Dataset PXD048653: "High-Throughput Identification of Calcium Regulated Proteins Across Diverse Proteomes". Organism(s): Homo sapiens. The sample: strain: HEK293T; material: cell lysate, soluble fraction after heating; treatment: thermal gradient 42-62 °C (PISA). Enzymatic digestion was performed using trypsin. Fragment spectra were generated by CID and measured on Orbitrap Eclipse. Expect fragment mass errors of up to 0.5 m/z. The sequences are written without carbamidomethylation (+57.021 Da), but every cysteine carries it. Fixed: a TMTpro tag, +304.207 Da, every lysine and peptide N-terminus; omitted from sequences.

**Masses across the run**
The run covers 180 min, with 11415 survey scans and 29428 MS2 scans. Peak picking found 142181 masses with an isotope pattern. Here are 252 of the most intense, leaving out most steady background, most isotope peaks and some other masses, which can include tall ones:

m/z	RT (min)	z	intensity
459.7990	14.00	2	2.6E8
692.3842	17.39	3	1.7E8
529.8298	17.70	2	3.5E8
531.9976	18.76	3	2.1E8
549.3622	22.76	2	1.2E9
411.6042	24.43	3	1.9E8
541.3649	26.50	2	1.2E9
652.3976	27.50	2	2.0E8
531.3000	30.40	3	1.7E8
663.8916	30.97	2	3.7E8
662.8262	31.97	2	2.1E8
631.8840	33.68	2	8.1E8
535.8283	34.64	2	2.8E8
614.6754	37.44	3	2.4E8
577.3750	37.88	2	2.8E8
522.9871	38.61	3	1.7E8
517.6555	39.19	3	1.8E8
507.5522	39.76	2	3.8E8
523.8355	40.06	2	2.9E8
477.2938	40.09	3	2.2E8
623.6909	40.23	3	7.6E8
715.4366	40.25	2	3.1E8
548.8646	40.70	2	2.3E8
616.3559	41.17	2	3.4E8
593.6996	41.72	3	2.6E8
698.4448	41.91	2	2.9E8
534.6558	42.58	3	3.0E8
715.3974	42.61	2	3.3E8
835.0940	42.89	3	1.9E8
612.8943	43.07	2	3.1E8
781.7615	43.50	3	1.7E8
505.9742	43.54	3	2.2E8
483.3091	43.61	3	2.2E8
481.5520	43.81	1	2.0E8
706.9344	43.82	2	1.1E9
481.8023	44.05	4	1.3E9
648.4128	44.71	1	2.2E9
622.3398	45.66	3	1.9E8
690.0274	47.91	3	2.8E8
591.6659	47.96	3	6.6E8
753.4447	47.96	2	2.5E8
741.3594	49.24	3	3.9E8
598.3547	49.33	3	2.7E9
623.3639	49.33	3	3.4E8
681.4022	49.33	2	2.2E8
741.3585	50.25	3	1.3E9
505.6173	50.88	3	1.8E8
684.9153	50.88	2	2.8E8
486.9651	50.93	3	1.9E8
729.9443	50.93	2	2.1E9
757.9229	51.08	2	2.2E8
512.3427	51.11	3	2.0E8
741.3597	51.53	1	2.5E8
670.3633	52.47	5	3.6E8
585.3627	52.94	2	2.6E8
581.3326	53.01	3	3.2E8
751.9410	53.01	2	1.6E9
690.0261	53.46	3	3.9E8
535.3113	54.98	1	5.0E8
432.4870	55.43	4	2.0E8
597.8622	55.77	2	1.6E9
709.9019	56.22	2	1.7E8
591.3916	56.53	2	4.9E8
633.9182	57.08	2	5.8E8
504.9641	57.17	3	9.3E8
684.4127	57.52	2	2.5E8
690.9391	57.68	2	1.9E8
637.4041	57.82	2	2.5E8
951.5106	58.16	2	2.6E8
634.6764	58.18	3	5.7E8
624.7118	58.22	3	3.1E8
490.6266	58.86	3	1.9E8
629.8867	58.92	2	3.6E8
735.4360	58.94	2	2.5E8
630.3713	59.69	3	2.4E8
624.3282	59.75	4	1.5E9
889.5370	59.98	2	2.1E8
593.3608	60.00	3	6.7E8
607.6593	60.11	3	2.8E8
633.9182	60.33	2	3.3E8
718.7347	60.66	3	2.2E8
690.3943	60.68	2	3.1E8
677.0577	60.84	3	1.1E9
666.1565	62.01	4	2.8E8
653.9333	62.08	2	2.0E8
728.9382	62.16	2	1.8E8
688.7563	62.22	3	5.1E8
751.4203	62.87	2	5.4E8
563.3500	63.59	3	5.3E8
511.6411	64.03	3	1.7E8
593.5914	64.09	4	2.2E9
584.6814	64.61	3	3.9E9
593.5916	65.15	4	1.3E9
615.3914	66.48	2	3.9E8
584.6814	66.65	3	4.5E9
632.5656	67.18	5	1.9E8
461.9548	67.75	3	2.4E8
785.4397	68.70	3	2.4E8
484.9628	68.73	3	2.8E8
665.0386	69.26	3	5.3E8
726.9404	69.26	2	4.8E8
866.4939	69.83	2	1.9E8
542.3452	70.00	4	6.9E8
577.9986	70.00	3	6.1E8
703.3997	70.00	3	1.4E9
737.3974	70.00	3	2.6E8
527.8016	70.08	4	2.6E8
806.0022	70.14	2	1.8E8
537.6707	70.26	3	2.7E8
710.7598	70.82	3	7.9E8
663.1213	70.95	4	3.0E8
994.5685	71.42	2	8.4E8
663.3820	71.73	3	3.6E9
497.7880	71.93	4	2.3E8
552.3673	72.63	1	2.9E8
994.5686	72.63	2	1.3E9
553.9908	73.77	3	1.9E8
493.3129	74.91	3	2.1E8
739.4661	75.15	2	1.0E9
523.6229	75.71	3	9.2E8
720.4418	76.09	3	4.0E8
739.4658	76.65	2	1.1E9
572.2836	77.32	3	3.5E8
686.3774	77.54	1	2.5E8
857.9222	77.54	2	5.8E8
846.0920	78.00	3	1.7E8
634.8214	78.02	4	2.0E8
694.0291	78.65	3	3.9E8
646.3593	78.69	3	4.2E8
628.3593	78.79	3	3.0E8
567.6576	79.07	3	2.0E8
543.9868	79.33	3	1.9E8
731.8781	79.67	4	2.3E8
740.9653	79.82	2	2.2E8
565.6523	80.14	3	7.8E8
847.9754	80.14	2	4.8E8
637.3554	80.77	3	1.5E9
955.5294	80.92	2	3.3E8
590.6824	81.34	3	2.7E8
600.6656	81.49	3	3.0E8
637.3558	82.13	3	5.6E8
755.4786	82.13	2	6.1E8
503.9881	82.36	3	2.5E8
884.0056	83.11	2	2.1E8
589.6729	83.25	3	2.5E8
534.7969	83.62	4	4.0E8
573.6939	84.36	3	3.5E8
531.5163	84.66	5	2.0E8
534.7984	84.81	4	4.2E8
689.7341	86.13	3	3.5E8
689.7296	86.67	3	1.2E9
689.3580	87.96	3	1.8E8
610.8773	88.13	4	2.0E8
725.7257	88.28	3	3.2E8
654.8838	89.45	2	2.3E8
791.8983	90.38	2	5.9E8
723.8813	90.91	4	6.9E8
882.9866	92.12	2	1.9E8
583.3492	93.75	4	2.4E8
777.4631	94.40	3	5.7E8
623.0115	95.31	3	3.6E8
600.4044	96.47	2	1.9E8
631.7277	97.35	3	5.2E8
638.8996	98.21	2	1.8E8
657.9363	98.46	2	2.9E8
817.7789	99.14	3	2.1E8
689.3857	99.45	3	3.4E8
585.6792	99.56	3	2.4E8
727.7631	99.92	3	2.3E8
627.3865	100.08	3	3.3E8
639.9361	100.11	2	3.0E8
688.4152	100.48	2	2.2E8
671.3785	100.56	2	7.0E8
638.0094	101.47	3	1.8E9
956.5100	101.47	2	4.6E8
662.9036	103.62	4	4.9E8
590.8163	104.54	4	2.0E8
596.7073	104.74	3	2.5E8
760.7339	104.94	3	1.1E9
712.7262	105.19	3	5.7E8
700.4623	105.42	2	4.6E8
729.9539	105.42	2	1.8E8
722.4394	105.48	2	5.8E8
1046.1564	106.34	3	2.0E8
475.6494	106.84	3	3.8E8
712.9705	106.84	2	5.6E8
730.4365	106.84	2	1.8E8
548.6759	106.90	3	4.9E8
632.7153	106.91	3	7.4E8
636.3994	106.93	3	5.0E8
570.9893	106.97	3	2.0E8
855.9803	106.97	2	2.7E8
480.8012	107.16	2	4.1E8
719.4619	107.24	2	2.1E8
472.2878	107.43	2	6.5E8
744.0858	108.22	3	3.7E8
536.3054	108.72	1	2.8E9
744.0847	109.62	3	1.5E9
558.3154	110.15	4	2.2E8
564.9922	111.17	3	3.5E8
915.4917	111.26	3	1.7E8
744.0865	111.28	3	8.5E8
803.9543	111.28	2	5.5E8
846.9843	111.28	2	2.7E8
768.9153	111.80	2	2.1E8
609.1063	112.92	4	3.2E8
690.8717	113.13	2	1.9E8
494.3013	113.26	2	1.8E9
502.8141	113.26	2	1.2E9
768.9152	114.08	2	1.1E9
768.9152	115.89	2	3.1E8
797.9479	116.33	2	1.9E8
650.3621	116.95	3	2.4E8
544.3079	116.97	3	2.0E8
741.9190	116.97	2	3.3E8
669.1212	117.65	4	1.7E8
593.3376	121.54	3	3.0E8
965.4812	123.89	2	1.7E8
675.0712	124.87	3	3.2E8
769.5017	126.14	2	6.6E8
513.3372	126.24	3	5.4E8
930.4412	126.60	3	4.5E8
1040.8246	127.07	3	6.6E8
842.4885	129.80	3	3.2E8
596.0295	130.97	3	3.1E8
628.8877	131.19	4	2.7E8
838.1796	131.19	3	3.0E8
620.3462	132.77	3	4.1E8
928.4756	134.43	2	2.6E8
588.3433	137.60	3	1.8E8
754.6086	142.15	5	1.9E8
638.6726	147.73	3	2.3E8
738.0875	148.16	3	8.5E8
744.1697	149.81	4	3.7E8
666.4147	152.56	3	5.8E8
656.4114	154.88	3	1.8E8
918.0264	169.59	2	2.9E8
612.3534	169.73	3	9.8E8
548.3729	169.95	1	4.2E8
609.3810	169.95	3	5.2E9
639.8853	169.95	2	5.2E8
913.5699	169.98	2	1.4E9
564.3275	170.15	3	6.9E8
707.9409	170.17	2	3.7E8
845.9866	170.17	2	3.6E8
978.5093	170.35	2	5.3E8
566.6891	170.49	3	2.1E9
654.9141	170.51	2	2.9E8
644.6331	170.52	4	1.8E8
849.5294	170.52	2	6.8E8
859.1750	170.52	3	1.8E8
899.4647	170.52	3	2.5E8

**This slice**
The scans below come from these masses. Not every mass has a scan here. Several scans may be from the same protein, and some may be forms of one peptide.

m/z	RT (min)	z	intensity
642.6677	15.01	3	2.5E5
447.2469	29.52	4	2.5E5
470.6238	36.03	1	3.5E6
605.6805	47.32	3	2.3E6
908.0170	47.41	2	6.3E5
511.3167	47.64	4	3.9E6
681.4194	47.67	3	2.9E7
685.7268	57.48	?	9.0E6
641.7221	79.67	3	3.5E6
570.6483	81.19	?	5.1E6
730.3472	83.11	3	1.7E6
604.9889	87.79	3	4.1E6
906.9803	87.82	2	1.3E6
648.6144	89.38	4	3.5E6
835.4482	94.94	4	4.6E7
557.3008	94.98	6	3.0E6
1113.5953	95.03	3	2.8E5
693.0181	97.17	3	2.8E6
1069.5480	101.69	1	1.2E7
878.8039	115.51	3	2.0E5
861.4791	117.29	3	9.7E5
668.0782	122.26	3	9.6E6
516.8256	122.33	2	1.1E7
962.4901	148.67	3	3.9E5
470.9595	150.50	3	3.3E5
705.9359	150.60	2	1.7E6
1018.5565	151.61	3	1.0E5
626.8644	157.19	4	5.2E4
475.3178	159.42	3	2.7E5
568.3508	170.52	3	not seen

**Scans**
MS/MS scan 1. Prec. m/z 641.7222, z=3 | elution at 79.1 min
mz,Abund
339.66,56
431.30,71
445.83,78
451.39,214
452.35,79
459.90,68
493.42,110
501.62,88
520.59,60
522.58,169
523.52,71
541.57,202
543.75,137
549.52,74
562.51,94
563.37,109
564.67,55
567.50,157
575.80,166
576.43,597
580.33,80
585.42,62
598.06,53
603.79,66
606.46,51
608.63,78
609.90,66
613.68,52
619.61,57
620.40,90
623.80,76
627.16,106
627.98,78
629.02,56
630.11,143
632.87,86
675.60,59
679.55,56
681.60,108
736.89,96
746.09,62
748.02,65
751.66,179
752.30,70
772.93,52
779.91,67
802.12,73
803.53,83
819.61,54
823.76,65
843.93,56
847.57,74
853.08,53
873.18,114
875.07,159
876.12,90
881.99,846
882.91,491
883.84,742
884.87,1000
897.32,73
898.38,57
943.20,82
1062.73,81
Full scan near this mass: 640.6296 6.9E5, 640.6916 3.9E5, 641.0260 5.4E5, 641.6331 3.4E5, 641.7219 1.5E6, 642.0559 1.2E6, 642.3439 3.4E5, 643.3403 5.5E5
Interpreted peaks: y9++ 681.60 | y10++ +E 746.09 | b2+ +QE 562.51 | b3+ +I 675.60 | b5++ +NT 445.83 | b10++ 875.07 | b6-H2O++ 493.42
Putative peptide: QEINTLLEAKR
Probability correct: 90%

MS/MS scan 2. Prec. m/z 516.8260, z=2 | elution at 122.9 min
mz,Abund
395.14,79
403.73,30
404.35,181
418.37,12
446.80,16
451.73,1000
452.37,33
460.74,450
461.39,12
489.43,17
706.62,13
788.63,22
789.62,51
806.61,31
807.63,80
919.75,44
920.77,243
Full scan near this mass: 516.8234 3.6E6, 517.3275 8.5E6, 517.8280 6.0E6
Interpreted peaks: none made
Putative peptide: unidentified

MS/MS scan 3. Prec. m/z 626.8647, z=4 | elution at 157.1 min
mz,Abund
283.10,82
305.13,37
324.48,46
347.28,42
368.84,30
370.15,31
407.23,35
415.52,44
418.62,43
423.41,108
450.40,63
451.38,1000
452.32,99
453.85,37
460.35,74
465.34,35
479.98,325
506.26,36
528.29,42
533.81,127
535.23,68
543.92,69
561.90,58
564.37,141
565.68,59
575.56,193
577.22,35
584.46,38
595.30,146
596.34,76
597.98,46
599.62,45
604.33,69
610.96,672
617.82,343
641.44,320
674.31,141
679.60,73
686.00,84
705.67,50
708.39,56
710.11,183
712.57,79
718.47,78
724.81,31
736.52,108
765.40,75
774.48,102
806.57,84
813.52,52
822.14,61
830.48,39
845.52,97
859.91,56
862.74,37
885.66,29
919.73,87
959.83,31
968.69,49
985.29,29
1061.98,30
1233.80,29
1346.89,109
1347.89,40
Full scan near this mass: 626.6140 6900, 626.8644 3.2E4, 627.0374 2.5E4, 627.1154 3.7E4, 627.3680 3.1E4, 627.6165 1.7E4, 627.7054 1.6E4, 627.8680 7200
Interpreted peaks: y1+ +K 451.38 | y2+ +L 564.37 | y2++ 283.10 | y3+ +D 679.60 | y4+ +G 736.52 | y4++ 368.84 | y10++ 710.11 | y12++ +LQ 830.48 | b5+ 845.52 | b5++ 423.41 | b6++ +L 479.98 | b8+ +QF 1233.80 | b8++ 617.82 | b9+ +L 1346.89 | b9++ 674.31 | y4-H2O+ 718.47 | a3+ 575.56 | y1+ 13C 452.32 | b9+ 13C 1347.89
Putative peptide: LANNQLQFLPPEVGDLK
Probability correct: 99%

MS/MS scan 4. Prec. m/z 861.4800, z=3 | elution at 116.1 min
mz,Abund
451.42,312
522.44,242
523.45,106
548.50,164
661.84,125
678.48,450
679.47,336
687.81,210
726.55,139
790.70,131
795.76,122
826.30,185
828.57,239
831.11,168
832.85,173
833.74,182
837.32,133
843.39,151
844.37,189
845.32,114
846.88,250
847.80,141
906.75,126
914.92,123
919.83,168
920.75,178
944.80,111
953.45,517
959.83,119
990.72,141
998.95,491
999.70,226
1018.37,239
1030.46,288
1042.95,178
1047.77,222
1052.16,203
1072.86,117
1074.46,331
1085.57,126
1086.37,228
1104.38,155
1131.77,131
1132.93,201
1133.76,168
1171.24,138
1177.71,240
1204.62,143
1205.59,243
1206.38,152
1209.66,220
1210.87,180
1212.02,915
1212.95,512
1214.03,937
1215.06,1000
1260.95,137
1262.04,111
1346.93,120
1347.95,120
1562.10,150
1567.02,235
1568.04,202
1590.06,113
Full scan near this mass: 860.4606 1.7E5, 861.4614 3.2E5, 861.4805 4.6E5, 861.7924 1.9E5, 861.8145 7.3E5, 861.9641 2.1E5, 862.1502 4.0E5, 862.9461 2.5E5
Interpreted peaks: y1+ +K 451.42 | y2+ +P 548.50 | y5+ +TNR 919.83 | y7+ +VI 1131.77 | y8+ +E 1260.95 | y9++ +L 687.81 | y11+ +TD 1590.06 | y11++ 795.76 | y14++ +PAF 953.45 | y17++ +GGQ 1074.46 | b4+ 678.48 | b9+ 1209.66 | b10++ +L 661.84 | b11++ +E 726.55 | b13++ +VI 832.85 | b16++ +TNR 1018.37 | b6-H2O+ 828.57 | a3+ 522.44 | y8+ 13C 1262.04
Putative peptide: MGGQPAFTDLEVITNRPK
Probability correct: 99%

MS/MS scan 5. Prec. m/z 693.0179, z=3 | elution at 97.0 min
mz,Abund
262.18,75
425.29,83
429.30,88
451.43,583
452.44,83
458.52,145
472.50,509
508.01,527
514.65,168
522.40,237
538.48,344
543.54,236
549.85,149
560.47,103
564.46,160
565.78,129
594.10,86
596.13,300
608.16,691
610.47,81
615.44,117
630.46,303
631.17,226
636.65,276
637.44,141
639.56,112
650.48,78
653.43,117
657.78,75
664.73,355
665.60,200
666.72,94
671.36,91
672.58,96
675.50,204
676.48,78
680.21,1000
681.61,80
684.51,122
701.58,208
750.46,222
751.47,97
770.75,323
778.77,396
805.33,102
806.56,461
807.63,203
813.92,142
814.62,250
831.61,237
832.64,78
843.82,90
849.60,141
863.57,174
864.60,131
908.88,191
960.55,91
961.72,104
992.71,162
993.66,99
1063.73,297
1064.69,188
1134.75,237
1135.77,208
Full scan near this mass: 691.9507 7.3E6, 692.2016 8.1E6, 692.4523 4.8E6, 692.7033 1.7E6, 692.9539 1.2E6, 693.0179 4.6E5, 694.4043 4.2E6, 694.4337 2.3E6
Interpreted peaks: y4+ 522.40 | y5+ +D 637.44 | y6+ +L 750.46 | y7+ +I 863.57 | y8+ +E 992.71 | y9+ +A 1063.73 | y10+ +A 1134.75 | y11++ +H 636.65 | b2+ +MQ 564.46 | b4+ +EL 806.56 | b5++ +H 472.50 | b6++ +A 508.01 | b7++ +A 543.54 | b8++ +E 608.16 | b9++ +I 664.73 | b11++ +LD 778.77 | b13++ +ME 908.88 | b3-H2O+ 675.50 | y6+ 13C 751.47 | b4+ 13C 807.63 | y8+ 13C 993.66 | y9+ 13C 1064.69 | y10+ 13C 1135.77
Putative peptide: MQELHAAEILDMESR
Probability correct: 99%

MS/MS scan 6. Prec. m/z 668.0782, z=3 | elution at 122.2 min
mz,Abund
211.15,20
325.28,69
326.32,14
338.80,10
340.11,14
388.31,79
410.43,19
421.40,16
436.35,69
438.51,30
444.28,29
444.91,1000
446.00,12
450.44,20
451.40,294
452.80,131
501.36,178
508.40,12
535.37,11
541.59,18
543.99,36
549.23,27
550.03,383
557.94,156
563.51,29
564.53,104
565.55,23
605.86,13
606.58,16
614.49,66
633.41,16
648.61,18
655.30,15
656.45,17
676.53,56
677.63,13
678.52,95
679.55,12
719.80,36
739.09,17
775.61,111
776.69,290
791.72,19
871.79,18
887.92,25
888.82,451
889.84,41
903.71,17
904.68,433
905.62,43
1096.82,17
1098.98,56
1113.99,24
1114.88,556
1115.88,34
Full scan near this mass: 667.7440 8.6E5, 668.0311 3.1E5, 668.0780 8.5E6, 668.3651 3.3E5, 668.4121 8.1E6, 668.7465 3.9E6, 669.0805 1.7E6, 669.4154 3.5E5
Interpreted peaks: y1+ +K 451.40 | y2+ +I 564.53 | y3+ +N 678.52 | y5+ +PL 888.82 | y5++ 444.91 | y7+ +PI 1098.98 | y7++ 550.03 | y8++ +E 614.49 | b4+ 563.51 | b5+ +I 676.53 | b6+ +V 775.61 | b7+ +E 904.68 | b7++ 452.80 | b9+ +PI 1114.88 | b9++ 557.94 | b13++ 776.69 | b8++ or y6++ 501.36 | y2+ 13C 565.55 | b5+ 13C 677.63 | y3+ 13C 679.55 | y5+ 13C 889.84 | b7+ 13C 905.62 | b9+ 13C 1115.88
Putative peptide: SGGGIVEPIPLNIK
Probability correct: 99%

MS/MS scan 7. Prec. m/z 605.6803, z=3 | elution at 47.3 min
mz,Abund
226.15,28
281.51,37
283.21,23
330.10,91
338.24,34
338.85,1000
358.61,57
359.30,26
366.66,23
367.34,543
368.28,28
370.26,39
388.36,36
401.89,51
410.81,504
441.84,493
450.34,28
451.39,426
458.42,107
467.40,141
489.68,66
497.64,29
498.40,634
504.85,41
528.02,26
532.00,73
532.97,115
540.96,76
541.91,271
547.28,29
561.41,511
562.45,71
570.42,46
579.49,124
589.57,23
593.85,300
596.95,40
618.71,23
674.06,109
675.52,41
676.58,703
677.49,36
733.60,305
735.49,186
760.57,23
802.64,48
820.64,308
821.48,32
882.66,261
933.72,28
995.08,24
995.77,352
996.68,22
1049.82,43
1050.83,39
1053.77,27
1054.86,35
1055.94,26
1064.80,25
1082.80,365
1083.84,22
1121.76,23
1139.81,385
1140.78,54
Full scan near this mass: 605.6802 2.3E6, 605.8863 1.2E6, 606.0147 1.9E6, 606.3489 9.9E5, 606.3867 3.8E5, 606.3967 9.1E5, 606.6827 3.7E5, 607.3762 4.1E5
Interpreted peaks: y1+ +K 451.39 | y2+ +Q 579.49 | y3+ +P 676.58 | y3++ 338.85 | y4+ +G 733.60 | y4++ 367.34 | y5+ +S 820.64 | y5++ 410.81 | y6+ +L 933.72 | y6++ 467.40 | y7++ +F 540.96 | b4+ 735.49 | b5+ +F 882.66 | b5++ 441.84 | b6+ +L 995.77 | b6++ 498.40 | b7+ +S 1082.80 | b7++ 541.91 | b8+ +G 1139.81 | b8++ 570.42 | y5-H2O+ 802.64 | y6-H2O++ 458.42 | b7-H2O++ 532.97 | b8-H2O+ 1121.76 | b10-H2O++ 674.06 | b8-H2O++ or y2-H2O+ 561.41 | y3+ 13C 677.49 | y5+ 13C 821.48 | b6+ 13C 996.68 | b7+ 13C 1083.84 | b8+ 13C 1140.78
Putative peptide: TNSQFLSGPQK
Probability correct: 99%

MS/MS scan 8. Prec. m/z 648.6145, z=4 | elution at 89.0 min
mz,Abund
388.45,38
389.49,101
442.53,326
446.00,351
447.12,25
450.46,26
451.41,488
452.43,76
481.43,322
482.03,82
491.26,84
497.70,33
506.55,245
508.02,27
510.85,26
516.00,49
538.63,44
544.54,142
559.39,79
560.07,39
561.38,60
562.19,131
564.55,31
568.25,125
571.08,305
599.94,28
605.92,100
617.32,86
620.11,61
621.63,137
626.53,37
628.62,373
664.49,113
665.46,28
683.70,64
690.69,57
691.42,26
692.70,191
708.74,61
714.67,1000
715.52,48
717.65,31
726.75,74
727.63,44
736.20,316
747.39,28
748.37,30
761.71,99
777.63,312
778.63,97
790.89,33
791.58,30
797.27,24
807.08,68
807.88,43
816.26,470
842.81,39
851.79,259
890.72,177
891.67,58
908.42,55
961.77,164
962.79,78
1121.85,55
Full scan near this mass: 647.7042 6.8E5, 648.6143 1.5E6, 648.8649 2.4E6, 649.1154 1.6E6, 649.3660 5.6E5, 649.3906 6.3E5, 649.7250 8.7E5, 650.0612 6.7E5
Interpreted peaks: y1+ +K 451.41 | y2++ +K 442.53 | y3++ +Q 506.55 | y4++ +E 571.08 | y5++ +D 628.62 | y6++ +Q 692.70 | y7++ +S 736.20 | y7+++ 491.26 | y8++ +C 816.26 | y8+++ 544.54 | y9++ +A 851.79 | y9+++ 568.25 | y10+++ +L 605.92 | b3+ +DML 664.49 | b4+ +L 777.63 | b4++ 389.49 | b5+ +L 890.72 | b5++ 446.00 | b6+ +A 961.77 | b6++ 481.43 | b7+ +C 1121.85 | y1+ 13C 452.43 | b3+ 13C 665.46 | b4+ 13C 778.63 | b5+ 13C 891.67 | b6+ 13C 962.79
Putative peptide: DMLLLACSQDEQKK
Probability correct: 99%

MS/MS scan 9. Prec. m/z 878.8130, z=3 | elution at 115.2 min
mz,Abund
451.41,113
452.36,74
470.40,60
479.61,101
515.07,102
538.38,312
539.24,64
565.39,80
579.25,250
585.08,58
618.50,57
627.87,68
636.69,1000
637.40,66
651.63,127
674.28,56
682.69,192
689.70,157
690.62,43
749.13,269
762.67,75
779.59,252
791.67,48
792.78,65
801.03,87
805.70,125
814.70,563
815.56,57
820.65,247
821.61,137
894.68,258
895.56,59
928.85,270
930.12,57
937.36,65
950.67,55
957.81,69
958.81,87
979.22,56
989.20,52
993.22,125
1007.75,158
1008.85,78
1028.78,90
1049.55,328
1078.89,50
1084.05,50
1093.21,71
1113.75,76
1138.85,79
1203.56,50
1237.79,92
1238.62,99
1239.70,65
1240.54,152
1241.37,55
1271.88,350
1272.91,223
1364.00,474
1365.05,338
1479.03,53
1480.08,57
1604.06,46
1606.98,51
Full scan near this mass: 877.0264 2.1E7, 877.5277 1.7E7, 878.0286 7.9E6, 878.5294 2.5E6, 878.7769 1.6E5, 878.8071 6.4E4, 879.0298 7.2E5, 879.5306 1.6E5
Interpreted peaks: y1+ +K 451.41 | y2+ +S 538.38 | y3+ +L 651.63 | y4+ +Q 779.59 | y5+ +D 894.68 | y6+ +L 1007.75 | y9+ +PQM 1364.00 | y9++ 682.69 | y11+ +QD 1606.98 | b3+ +SIL 618.50 | b4+ +A 689.70 | b5+ +M 820.65 | b6+ +H 957.81 | b6++ 479.61 | b7+ +A 1028.78 | b7++ 515.07 | b8++ +Q 579.25 | b9+ +D 1271.88 | b9++ 636.69 | b11++ +PQ 749.13 | b12++ +M 814.70 | b14++ +LD 928.85 | y4-NH3+ 762.67 | b12-H2O++ 805.70 | y2+ 13C 539.24 | b4+ 13C 690.62 | b5+ 13C 821.61 | y5+ 13C 895.56 | y6+ 13C 1008.85 | b9+ 13C 1272.91 | y9+ 13C 1365.05
Putative peptide: SILAMHAQDPQMLDQLSK
Probability correct: 99%

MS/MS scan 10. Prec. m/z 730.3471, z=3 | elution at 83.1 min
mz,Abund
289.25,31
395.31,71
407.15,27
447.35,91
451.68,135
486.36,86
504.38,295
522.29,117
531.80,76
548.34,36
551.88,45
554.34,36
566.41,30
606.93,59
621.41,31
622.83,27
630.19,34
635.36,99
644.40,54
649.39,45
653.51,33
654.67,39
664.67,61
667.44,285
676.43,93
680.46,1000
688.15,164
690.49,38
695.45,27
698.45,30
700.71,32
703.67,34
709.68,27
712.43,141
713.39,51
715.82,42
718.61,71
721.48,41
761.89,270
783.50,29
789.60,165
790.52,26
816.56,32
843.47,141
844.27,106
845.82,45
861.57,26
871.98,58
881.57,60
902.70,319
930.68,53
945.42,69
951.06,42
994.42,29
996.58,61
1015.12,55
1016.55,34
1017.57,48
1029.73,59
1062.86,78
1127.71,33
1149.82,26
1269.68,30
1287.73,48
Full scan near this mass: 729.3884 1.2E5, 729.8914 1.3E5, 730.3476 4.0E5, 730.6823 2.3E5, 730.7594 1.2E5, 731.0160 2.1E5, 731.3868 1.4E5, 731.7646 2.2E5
Interpreted peaks: y2+ +NR 289.25 | y4+ +GT 447.35 | y5+ +G 504.38 | y6+ +Y 667.44 | y8+ +DV 881.57 | y9+ +D 996.58 | y10+ +M 1127.71 | y11+ +C 1287.73 | y11++ 644.40 | b3+ +AGD 548.34 | b4+ +Q 676.43 | b5+ +I 789.60 | b6+ +I 902.70 | b10++ 712.43 | b11++ +V 761.89 | b12++ +Y 843.47 | b15++ +GGT 951.06 | y5-H2O+ 486.36 | y6-H2O+ 649.39 | y11-H2O+ 1269.68 | y11-H2O++ 635.36 | b5+ 13C 790.52
Putative peptide: AGDQIICMDDVYGGTNR
Probability correct: 99%

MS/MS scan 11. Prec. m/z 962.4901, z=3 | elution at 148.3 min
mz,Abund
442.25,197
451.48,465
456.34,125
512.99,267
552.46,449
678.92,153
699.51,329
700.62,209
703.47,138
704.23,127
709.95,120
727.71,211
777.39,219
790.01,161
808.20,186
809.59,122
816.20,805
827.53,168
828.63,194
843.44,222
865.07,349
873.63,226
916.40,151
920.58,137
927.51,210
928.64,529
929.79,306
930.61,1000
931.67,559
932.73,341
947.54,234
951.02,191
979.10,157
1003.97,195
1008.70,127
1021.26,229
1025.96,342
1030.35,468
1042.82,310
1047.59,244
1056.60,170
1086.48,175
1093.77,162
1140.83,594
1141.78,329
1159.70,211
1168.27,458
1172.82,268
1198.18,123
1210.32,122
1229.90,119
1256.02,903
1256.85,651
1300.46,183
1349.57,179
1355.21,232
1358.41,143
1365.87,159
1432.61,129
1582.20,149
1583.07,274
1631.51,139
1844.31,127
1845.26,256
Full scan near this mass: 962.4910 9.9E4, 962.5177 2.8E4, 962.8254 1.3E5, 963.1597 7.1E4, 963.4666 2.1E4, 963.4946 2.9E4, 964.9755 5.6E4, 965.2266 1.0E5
Interpreted peaks: y1+ +K 451.48 | y2+ +T 552.46 | y3+ +M[+15.9949] 699.51 | y4+ +Q 827.53 | y5+ +T 928.64 | y6+ +N 1042.82 | y11++ 816.20 | y12++ +D 873.63 | b4+ 843.44 | b5+ +S 930.61 | b7+ +PL 1140.83 | b10++ +DPT 727.71 | b15++ 1030.35 | y4-H2O+ 809.59 | y7-NH3+ 1172.82 | b15-H2O++ 1021.26 | y5+ 13C 929.79 | b5+ 13C 931.67 | b7+ 13C 1141.78
Putative peptide: IFDYSPLDPTQDFNTQM[+15.9949]TK
Probability correct: 99%

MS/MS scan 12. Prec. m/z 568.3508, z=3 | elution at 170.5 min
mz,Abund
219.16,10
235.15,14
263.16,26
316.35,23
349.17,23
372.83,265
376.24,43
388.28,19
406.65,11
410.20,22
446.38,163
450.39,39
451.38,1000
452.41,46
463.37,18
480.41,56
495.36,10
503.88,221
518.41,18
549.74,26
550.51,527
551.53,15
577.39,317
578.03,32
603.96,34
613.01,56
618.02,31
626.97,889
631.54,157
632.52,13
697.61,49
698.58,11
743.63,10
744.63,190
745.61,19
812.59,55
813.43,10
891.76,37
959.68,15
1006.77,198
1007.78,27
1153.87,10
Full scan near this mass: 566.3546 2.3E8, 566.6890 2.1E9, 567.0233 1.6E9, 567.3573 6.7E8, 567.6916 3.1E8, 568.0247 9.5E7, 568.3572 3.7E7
Interpreted peaks: y1+ +K 451.38 | y2+ +V 550.51 | y3+ +F 697.61 | y4+ +D 812.59 | y5+ +F 959.68 | y5++ 480.41 | b2+ +VN 518.41 | b3+ +I 631.54 | b3++ 316.35 | b4+ +L 744.63 | b4++ 372.83 | b5+ +F 891.76 | b5++ 446.38 | b6+ +D 1006.77 | b6++ 503.88 | b7+ +F 1153.87 | b7++ 577.39 | b8++ +V 626.97 | b8-H2O++ 618.02 | y1+ 13C 452.41 | y2+ 13C 551.53 | b3+ 13C 632.52 | y3+ 13C 698.58 | b4+ 13C 745.61 | y4+ 13C 813.43 | b6+ 13C 1007.78
Putative peptide: VNILFDFVK
Probability correct: 99%

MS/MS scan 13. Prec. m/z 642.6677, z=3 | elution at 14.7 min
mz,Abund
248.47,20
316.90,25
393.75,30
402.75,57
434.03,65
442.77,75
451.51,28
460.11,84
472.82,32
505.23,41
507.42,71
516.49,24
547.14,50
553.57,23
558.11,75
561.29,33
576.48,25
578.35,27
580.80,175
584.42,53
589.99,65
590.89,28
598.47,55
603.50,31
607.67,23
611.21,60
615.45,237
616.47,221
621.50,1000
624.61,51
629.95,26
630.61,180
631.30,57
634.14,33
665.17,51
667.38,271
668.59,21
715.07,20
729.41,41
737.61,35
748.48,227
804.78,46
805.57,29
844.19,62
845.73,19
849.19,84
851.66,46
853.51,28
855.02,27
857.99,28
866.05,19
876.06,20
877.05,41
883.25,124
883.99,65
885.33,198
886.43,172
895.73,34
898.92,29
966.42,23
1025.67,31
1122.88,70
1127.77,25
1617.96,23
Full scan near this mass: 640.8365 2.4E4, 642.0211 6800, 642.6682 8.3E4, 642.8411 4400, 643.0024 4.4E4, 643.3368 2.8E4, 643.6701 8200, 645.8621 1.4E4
Interpreted peaks: y3+ +SEK 667.38 | y5++ +NH 460.11 | y6++ +L 516.49 | y7++ +M[+15.9949] 589.99 | b4+ 748.48 | b8++ 630.61 | b3-H2O+ 615.45 | b8-H2O++ 621.50
Putative peptide: EAQDM[+15.9949]LNHSEK
Probability correct: 99%

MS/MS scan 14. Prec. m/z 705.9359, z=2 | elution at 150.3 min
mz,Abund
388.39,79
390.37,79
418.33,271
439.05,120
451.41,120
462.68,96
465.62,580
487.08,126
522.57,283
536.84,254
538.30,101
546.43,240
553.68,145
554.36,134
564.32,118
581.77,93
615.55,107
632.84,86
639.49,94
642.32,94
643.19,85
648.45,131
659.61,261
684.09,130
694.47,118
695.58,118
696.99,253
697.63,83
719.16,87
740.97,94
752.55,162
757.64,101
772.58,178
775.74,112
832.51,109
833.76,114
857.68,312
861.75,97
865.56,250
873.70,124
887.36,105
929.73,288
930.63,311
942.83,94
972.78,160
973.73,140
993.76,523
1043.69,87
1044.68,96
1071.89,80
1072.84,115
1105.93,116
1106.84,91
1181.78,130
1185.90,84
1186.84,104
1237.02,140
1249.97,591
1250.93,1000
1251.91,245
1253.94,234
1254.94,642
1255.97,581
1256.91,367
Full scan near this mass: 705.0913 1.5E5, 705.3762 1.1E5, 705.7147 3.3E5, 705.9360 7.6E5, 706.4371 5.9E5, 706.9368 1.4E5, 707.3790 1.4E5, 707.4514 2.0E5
Interpreted peaks: y3+ +YLR 451.41 | y4+ +S 538.30 | y5+ +T 639.49 | y6+ +L 752.55 | y7+ +I 865.56 | y8+ +Q 993.76 | b1+ +L 418.33 | b2+ +Q 546.43 | b3+ +I 659.61 | b4+ +L 772.58 | b5+ +T 873.70 | b8+ +SYL 1237.02 | a1+ 390.37 | prec-H2O++ 696.99
Putative peptide: LQILTSYLR
Probability correct: 99%

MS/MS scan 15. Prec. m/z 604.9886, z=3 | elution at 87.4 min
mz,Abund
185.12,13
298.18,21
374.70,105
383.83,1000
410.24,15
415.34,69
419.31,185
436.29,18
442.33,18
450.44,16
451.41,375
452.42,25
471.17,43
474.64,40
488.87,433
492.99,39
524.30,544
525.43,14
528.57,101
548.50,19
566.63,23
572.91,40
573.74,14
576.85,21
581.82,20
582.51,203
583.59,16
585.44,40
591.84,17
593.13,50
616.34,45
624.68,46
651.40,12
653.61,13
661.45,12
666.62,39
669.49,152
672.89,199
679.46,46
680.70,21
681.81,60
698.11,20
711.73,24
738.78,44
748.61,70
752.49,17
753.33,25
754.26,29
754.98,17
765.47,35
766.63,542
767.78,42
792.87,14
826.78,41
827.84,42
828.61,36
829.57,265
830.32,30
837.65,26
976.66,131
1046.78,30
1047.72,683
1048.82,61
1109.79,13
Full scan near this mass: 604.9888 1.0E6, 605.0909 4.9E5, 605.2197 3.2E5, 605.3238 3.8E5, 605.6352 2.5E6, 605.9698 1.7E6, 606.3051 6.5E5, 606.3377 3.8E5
Interpreted peaks: y1+ +K 451.41 | y2+ +M 582.51 | y3+ +S 669.49 | y4+ +P 766.63 | y4++ 383.83 | y5+ +A 837.65 | y5++ 419.31 | y6++ +F 492.99 | b3+ +ETM 666.62 | b4+ +Y 829.57 | b5+ +F 976.66 | b5++ 488.87 | b6+ +A 1047.72 | b6++ 524.30 | b7++ +P 572.91 | y4-H2O+ 748.61 | b9-H2O++ 672.89 | y1+ 13C 452.42 | y2+ 13C 583.59 | y4+ 13C 767.78 | b6+ 13C 1048.82
Putative peptide: ETMYFAPSMK
Probability correct: 99%

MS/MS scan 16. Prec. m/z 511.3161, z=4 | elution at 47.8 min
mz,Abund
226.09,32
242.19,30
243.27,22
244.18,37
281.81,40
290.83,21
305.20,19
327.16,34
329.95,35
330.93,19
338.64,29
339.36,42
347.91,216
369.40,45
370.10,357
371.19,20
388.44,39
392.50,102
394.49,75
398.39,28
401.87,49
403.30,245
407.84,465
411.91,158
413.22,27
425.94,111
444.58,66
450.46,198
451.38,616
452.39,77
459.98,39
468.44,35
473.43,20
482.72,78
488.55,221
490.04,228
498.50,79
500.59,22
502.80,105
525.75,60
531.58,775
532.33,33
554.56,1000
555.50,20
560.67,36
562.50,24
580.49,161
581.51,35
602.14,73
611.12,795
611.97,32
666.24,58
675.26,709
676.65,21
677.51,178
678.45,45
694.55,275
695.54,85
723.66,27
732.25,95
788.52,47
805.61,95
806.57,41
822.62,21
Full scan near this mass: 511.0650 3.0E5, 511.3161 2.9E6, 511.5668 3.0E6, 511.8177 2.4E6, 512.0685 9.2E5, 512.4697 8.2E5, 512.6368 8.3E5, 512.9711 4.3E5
Interpreted peaks: y1+ +K 451.38 | y2+ +E 580.49 | y3+ +N 694.55 | y3++ 347.91 | y4++ +Q 411.91 | y5++ +L 468.44 | b2++ +KI 425.94 | b3++ +Q 490.04 | b4++ +E 554.56 | b5++ +L 611.12 | b6++ +Q 675.26 | b7++ +N 732.25 | y3-NH3+ 677.51 | y4-NH3+ 805.61 | y1+ 13C 452.39 | y2+ 13C 581.51 | y3-NH3+ 13C 678.45 | y3+ 13C 695.54 | y4-NH3+ 13C 806.57
Putative peptide: KIQELQNEK
Probability correct: 99%

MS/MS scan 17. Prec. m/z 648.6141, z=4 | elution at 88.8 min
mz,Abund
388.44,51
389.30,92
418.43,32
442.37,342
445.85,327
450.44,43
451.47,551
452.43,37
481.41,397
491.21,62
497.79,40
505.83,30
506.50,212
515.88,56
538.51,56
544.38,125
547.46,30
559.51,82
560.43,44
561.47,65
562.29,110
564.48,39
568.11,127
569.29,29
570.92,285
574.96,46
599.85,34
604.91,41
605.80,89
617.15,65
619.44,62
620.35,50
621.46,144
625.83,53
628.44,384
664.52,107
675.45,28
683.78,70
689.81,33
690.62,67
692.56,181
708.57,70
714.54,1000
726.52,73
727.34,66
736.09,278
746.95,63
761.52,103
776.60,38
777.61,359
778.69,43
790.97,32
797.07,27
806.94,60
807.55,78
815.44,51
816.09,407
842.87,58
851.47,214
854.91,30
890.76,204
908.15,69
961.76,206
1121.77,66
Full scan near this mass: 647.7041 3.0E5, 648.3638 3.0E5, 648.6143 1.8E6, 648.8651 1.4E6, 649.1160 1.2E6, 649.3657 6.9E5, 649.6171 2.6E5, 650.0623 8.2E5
The same precursor as scan 8 and at about the same time. The peaks in common include scan 8's y5++, y6++, y7++, y8++, y8+++, y9++, y9+++ and y10+++.
Interpreted peaks: y1+ +K 451.47 | y2++ +K 442.37 | y3++ +Q 506.50 | y4++ +E 570.92 | y5++ +D 628.44 | y6++ +Q 692.56 | y7++ +S 736.09 | y8++ +C 816.09 | y8+++ 544.38 | y9++ +A 851.47 | y9+++ 568.11 | y10++ +L 908.15 | y10+++ 605.80 | b3+ +DML 664.52 | b4+ +L 777.61 | b5+ +L 890.76 | b6+ +A 961.76 | b6++ 481.41 | b7+ +C 1121.77 | b7++ 561.47 | b8++ +S 604.91 | b10++ +QD 726.52 | b11++ +E 790.97 | y1+ 13C 452.43 | b4+ 13C 778.69
Putative peptide: DMLLLACSQDEQKK
Probability correct: 99%

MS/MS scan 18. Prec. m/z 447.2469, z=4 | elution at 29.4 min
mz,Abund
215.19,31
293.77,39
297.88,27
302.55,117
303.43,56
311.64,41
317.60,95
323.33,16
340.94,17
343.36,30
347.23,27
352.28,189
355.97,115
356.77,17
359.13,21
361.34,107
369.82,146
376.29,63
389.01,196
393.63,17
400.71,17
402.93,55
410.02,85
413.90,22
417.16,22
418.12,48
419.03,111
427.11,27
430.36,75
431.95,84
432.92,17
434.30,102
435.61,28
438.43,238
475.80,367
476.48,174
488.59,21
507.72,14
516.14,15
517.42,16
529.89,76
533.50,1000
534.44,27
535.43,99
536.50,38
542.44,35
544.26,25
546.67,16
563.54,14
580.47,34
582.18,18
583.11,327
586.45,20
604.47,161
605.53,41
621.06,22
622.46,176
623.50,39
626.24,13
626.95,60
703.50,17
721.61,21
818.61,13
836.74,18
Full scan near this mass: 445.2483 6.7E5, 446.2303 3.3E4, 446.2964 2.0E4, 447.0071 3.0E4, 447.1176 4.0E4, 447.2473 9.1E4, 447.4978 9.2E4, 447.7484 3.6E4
Interpreted peaks: y3++ +MRK 369.82 | y5++ +PD 475.80 | y6++ +D 533.50 | y6+++ 355.97 | y7++ +V 583.11 | y7+++ 389.01 | b1+ +E 434.30 | b2+ +T 535.43 | b3+ +S 622.46 | b5++ +VD 419.03 | b3-H2O+ 604.47 | b5-H2O++ 410.02 | b2+ 13C 536.50 | b3-H2O+ 13C 605.53 | b3+ 13C 623.50
Putative peptide: ETSVDPDMRK
Probability correct: 99%

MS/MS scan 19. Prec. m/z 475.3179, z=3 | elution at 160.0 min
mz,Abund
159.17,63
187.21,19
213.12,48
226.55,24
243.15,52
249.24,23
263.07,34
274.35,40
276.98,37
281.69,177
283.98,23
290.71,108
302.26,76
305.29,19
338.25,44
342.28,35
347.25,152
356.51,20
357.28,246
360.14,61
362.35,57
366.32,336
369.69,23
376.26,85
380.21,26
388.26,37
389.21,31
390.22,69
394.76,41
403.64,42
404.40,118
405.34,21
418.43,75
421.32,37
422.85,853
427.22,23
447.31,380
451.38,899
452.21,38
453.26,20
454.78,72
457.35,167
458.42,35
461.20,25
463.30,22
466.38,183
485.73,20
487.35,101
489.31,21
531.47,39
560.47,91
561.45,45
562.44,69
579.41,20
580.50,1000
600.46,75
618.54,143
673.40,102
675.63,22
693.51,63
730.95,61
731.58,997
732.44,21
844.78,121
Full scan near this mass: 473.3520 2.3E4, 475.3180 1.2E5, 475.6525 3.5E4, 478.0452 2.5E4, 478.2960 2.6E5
Interpreted peaks: y1+ +K 451.38 | y2+ +E 580.50 | y2++ 290.71 | y3+ +L 693.51 | y3++ 347.25 | y5++ +SL 447.31 | b1+ +L 418.43 | b2+ +L 531.47 | b3+ +S 618.54 | b4+ +L 731.58 | b4++ 366.32 | b5+ +L 844.78 | b5++ 422.85 | b6++ +E 487.35 | y2-H2O+ 562.44 | b4-H2O++ 357.28 | y1+ 13C 452.21 | b4+ 13C 732.44
Putative peptide: LLSLLEK
Probability correct: 80%
Lower-ranked matches: LISLIEK 15%

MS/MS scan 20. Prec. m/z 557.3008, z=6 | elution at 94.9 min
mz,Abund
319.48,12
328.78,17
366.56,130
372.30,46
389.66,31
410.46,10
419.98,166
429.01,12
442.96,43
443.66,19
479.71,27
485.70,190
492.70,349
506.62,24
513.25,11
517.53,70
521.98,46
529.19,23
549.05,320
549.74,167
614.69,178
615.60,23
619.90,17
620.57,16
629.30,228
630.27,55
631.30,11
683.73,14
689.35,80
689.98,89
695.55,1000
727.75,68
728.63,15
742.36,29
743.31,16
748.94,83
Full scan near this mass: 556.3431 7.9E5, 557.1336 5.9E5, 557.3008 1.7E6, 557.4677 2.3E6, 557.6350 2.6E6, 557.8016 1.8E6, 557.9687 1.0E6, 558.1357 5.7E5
Interpreted peaks: y8++ 614.69 | y10++ +PE 727.75 | y10+++ 485.70 | b2++ +KF 442.96 | b3++ +V 492.70 | b4++ +L 549.05 | b5++ +C 629.30
Putative peptide: KFVLCPECENPETDLHVNPK
Probability correct: 85%

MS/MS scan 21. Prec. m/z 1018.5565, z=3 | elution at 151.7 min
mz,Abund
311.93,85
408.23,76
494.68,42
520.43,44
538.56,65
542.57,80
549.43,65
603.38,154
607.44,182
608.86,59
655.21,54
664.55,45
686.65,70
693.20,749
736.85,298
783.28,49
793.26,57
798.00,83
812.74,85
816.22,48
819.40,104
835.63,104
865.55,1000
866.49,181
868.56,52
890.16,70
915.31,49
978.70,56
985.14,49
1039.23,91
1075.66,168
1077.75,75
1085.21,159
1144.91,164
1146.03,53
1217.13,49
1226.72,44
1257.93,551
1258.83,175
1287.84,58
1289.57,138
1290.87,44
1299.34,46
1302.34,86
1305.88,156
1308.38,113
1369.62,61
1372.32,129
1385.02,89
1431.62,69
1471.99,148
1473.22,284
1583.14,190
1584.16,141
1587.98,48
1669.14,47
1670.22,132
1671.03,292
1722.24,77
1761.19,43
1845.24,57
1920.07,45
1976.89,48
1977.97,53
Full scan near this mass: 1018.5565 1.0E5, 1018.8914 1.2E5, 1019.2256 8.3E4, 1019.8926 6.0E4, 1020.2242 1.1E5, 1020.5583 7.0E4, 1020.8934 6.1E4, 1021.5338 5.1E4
Interpreted peaks: y2+ +SK 538.56 | y5+ +PDD 865.55 | y6+ +I 978.70 | y7+ +V 1077.75 | y9+ +PI 1287.84 | y10+ +P 1385.02 | y10++ 693.20 | y11+ +S 1471.99 | y11++ 736.85 | y12++ +I 793.26 | b3+ +GLQ 603.38 | b8+ 1144.91 | b9+ +L 1257.93 | b12+ +PDI 1583.14 | b13+ +S 1670.22 | b13++ 835.63 | b22++ 1302.34 | y2-H2O+ 520.43 | y14-H2O++ 890.16 | b6-H2O+ 868.56 | b12-H2O++ 783.28 | y5+ 13C 866.49 | b8+ 13C 1146.03 | b12+ 13C 1584.16
Putative peptide: GLQPGEEELPDISPPIVIPDDSK
Probability correct: 99%

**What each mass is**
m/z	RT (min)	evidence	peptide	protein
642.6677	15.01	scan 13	EAQDM[+15.9949]LNHSEK	ROCK1
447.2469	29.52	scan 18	ETSVDPDMRK	SPR
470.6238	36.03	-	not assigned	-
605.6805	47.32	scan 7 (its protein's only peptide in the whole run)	TNSQFLSGPQK	UTP25 (rests on one peptide)
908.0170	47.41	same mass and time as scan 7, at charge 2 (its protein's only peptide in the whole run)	TNSQFLSGPQK	UTP25 (rests on one peptide)
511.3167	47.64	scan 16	KIQELQNEK	ROCK1
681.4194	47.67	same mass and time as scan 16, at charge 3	KIQELQNEK	ROCK1
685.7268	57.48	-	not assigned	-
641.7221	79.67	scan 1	QEINTLLEAKR	ROCK1
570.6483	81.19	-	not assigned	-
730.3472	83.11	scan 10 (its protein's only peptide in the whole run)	AGDQIICMDDVYGGTNR	CTH (rests on one peptide)
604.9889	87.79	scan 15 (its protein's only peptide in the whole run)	ETMYFAPSMK	NAF1 (rests on one peptide)
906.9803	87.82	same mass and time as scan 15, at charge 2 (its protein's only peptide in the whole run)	ETMYFAPSMK	NAF1 (rests on one peptide)
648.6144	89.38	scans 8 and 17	DMLLLACSQDEQKK	ROCK1
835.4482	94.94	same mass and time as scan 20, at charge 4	KFVLCPECENPETDLHVNPK	EIF5
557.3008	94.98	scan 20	KFVLCPECENPETDLHVNPK	EIF5
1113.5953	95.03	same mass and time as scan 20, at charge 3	KFVLCPECENPETDLHVNPK	EIF5
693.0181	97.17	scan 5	MQELHAAEILDMESR	AKAP9
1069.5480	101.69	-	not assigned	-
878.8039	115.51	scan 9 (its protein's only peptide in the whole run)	SILAMHAQDPQMLDQLSK	LDB1 (rests on one peptide)
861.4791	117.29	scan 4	MGGQPAFTDLEVITNRPK	AKAP9
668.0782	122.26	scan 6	SGGGIVEPIPLNIK	GPATCH11
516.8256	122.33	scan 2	not assigned	-
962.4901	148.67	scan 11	IFDYSPLDPTQDFNTQM[+15.9949]TK	USP13
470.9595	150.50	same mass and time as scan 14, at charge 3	LQILTSYLR	GPATCH11
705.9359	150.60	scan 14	LQILTSYLR	GPATCH11
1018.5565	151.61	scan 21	GLQPGEEELPDISPPIVIPDDSK	USP13
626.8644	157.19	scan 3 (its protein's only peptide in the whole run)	LANNQLQFLPPEVGDLK	LRRC28 (rests on one peptide)
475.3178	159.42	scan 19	LLSLLEK (I or L uncertain)	SPR (or a close relative)
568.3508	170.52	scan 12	VNILFDFVK	EIF5

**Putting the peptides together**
- Scans 1, 8, 13, 16 and 17: 4 peptides of Rho-associated protein kinase 1 (ROCK1, Q13464). These scans cover residues 654-664, 809-819, 877-885 and 1294-1307 of its 1354 residues.
- Scans 4 and 5: 2 peptides of A-kinase anchor protein 9 (AKAP9, Q99996). These scans cover residues 2831-2845 and 3743-3760 of its 3907 residues.
- Scans 6 and 14: 2 peptides of G patch domain-containing protein 11 (GPATCH11, Q8N954). These scans cover residues 117-130 and 245-253 of its 285 residues.
- Scans 11 and 21: 2 peptides of Ubiquitin carboxyl-terminal hydrolase 13 (USP13, Q92995). These scans cover residues 371-389 and 618-640 of its 863 residues.
- Scans 12 and 20: 2 peptides of Eukaryotic translation initiation factor 5 (EIF5, P55010). These scans cover residues 95-114 and 240-248 of its 431 residues.
- Scans 18 and 19: 2 peptides of Sepiapterin reductase (SPR, P35270). These scans cover residues 211-220 and 241-247 of its 261 residues. 1 of the peptides could also come from a close relative.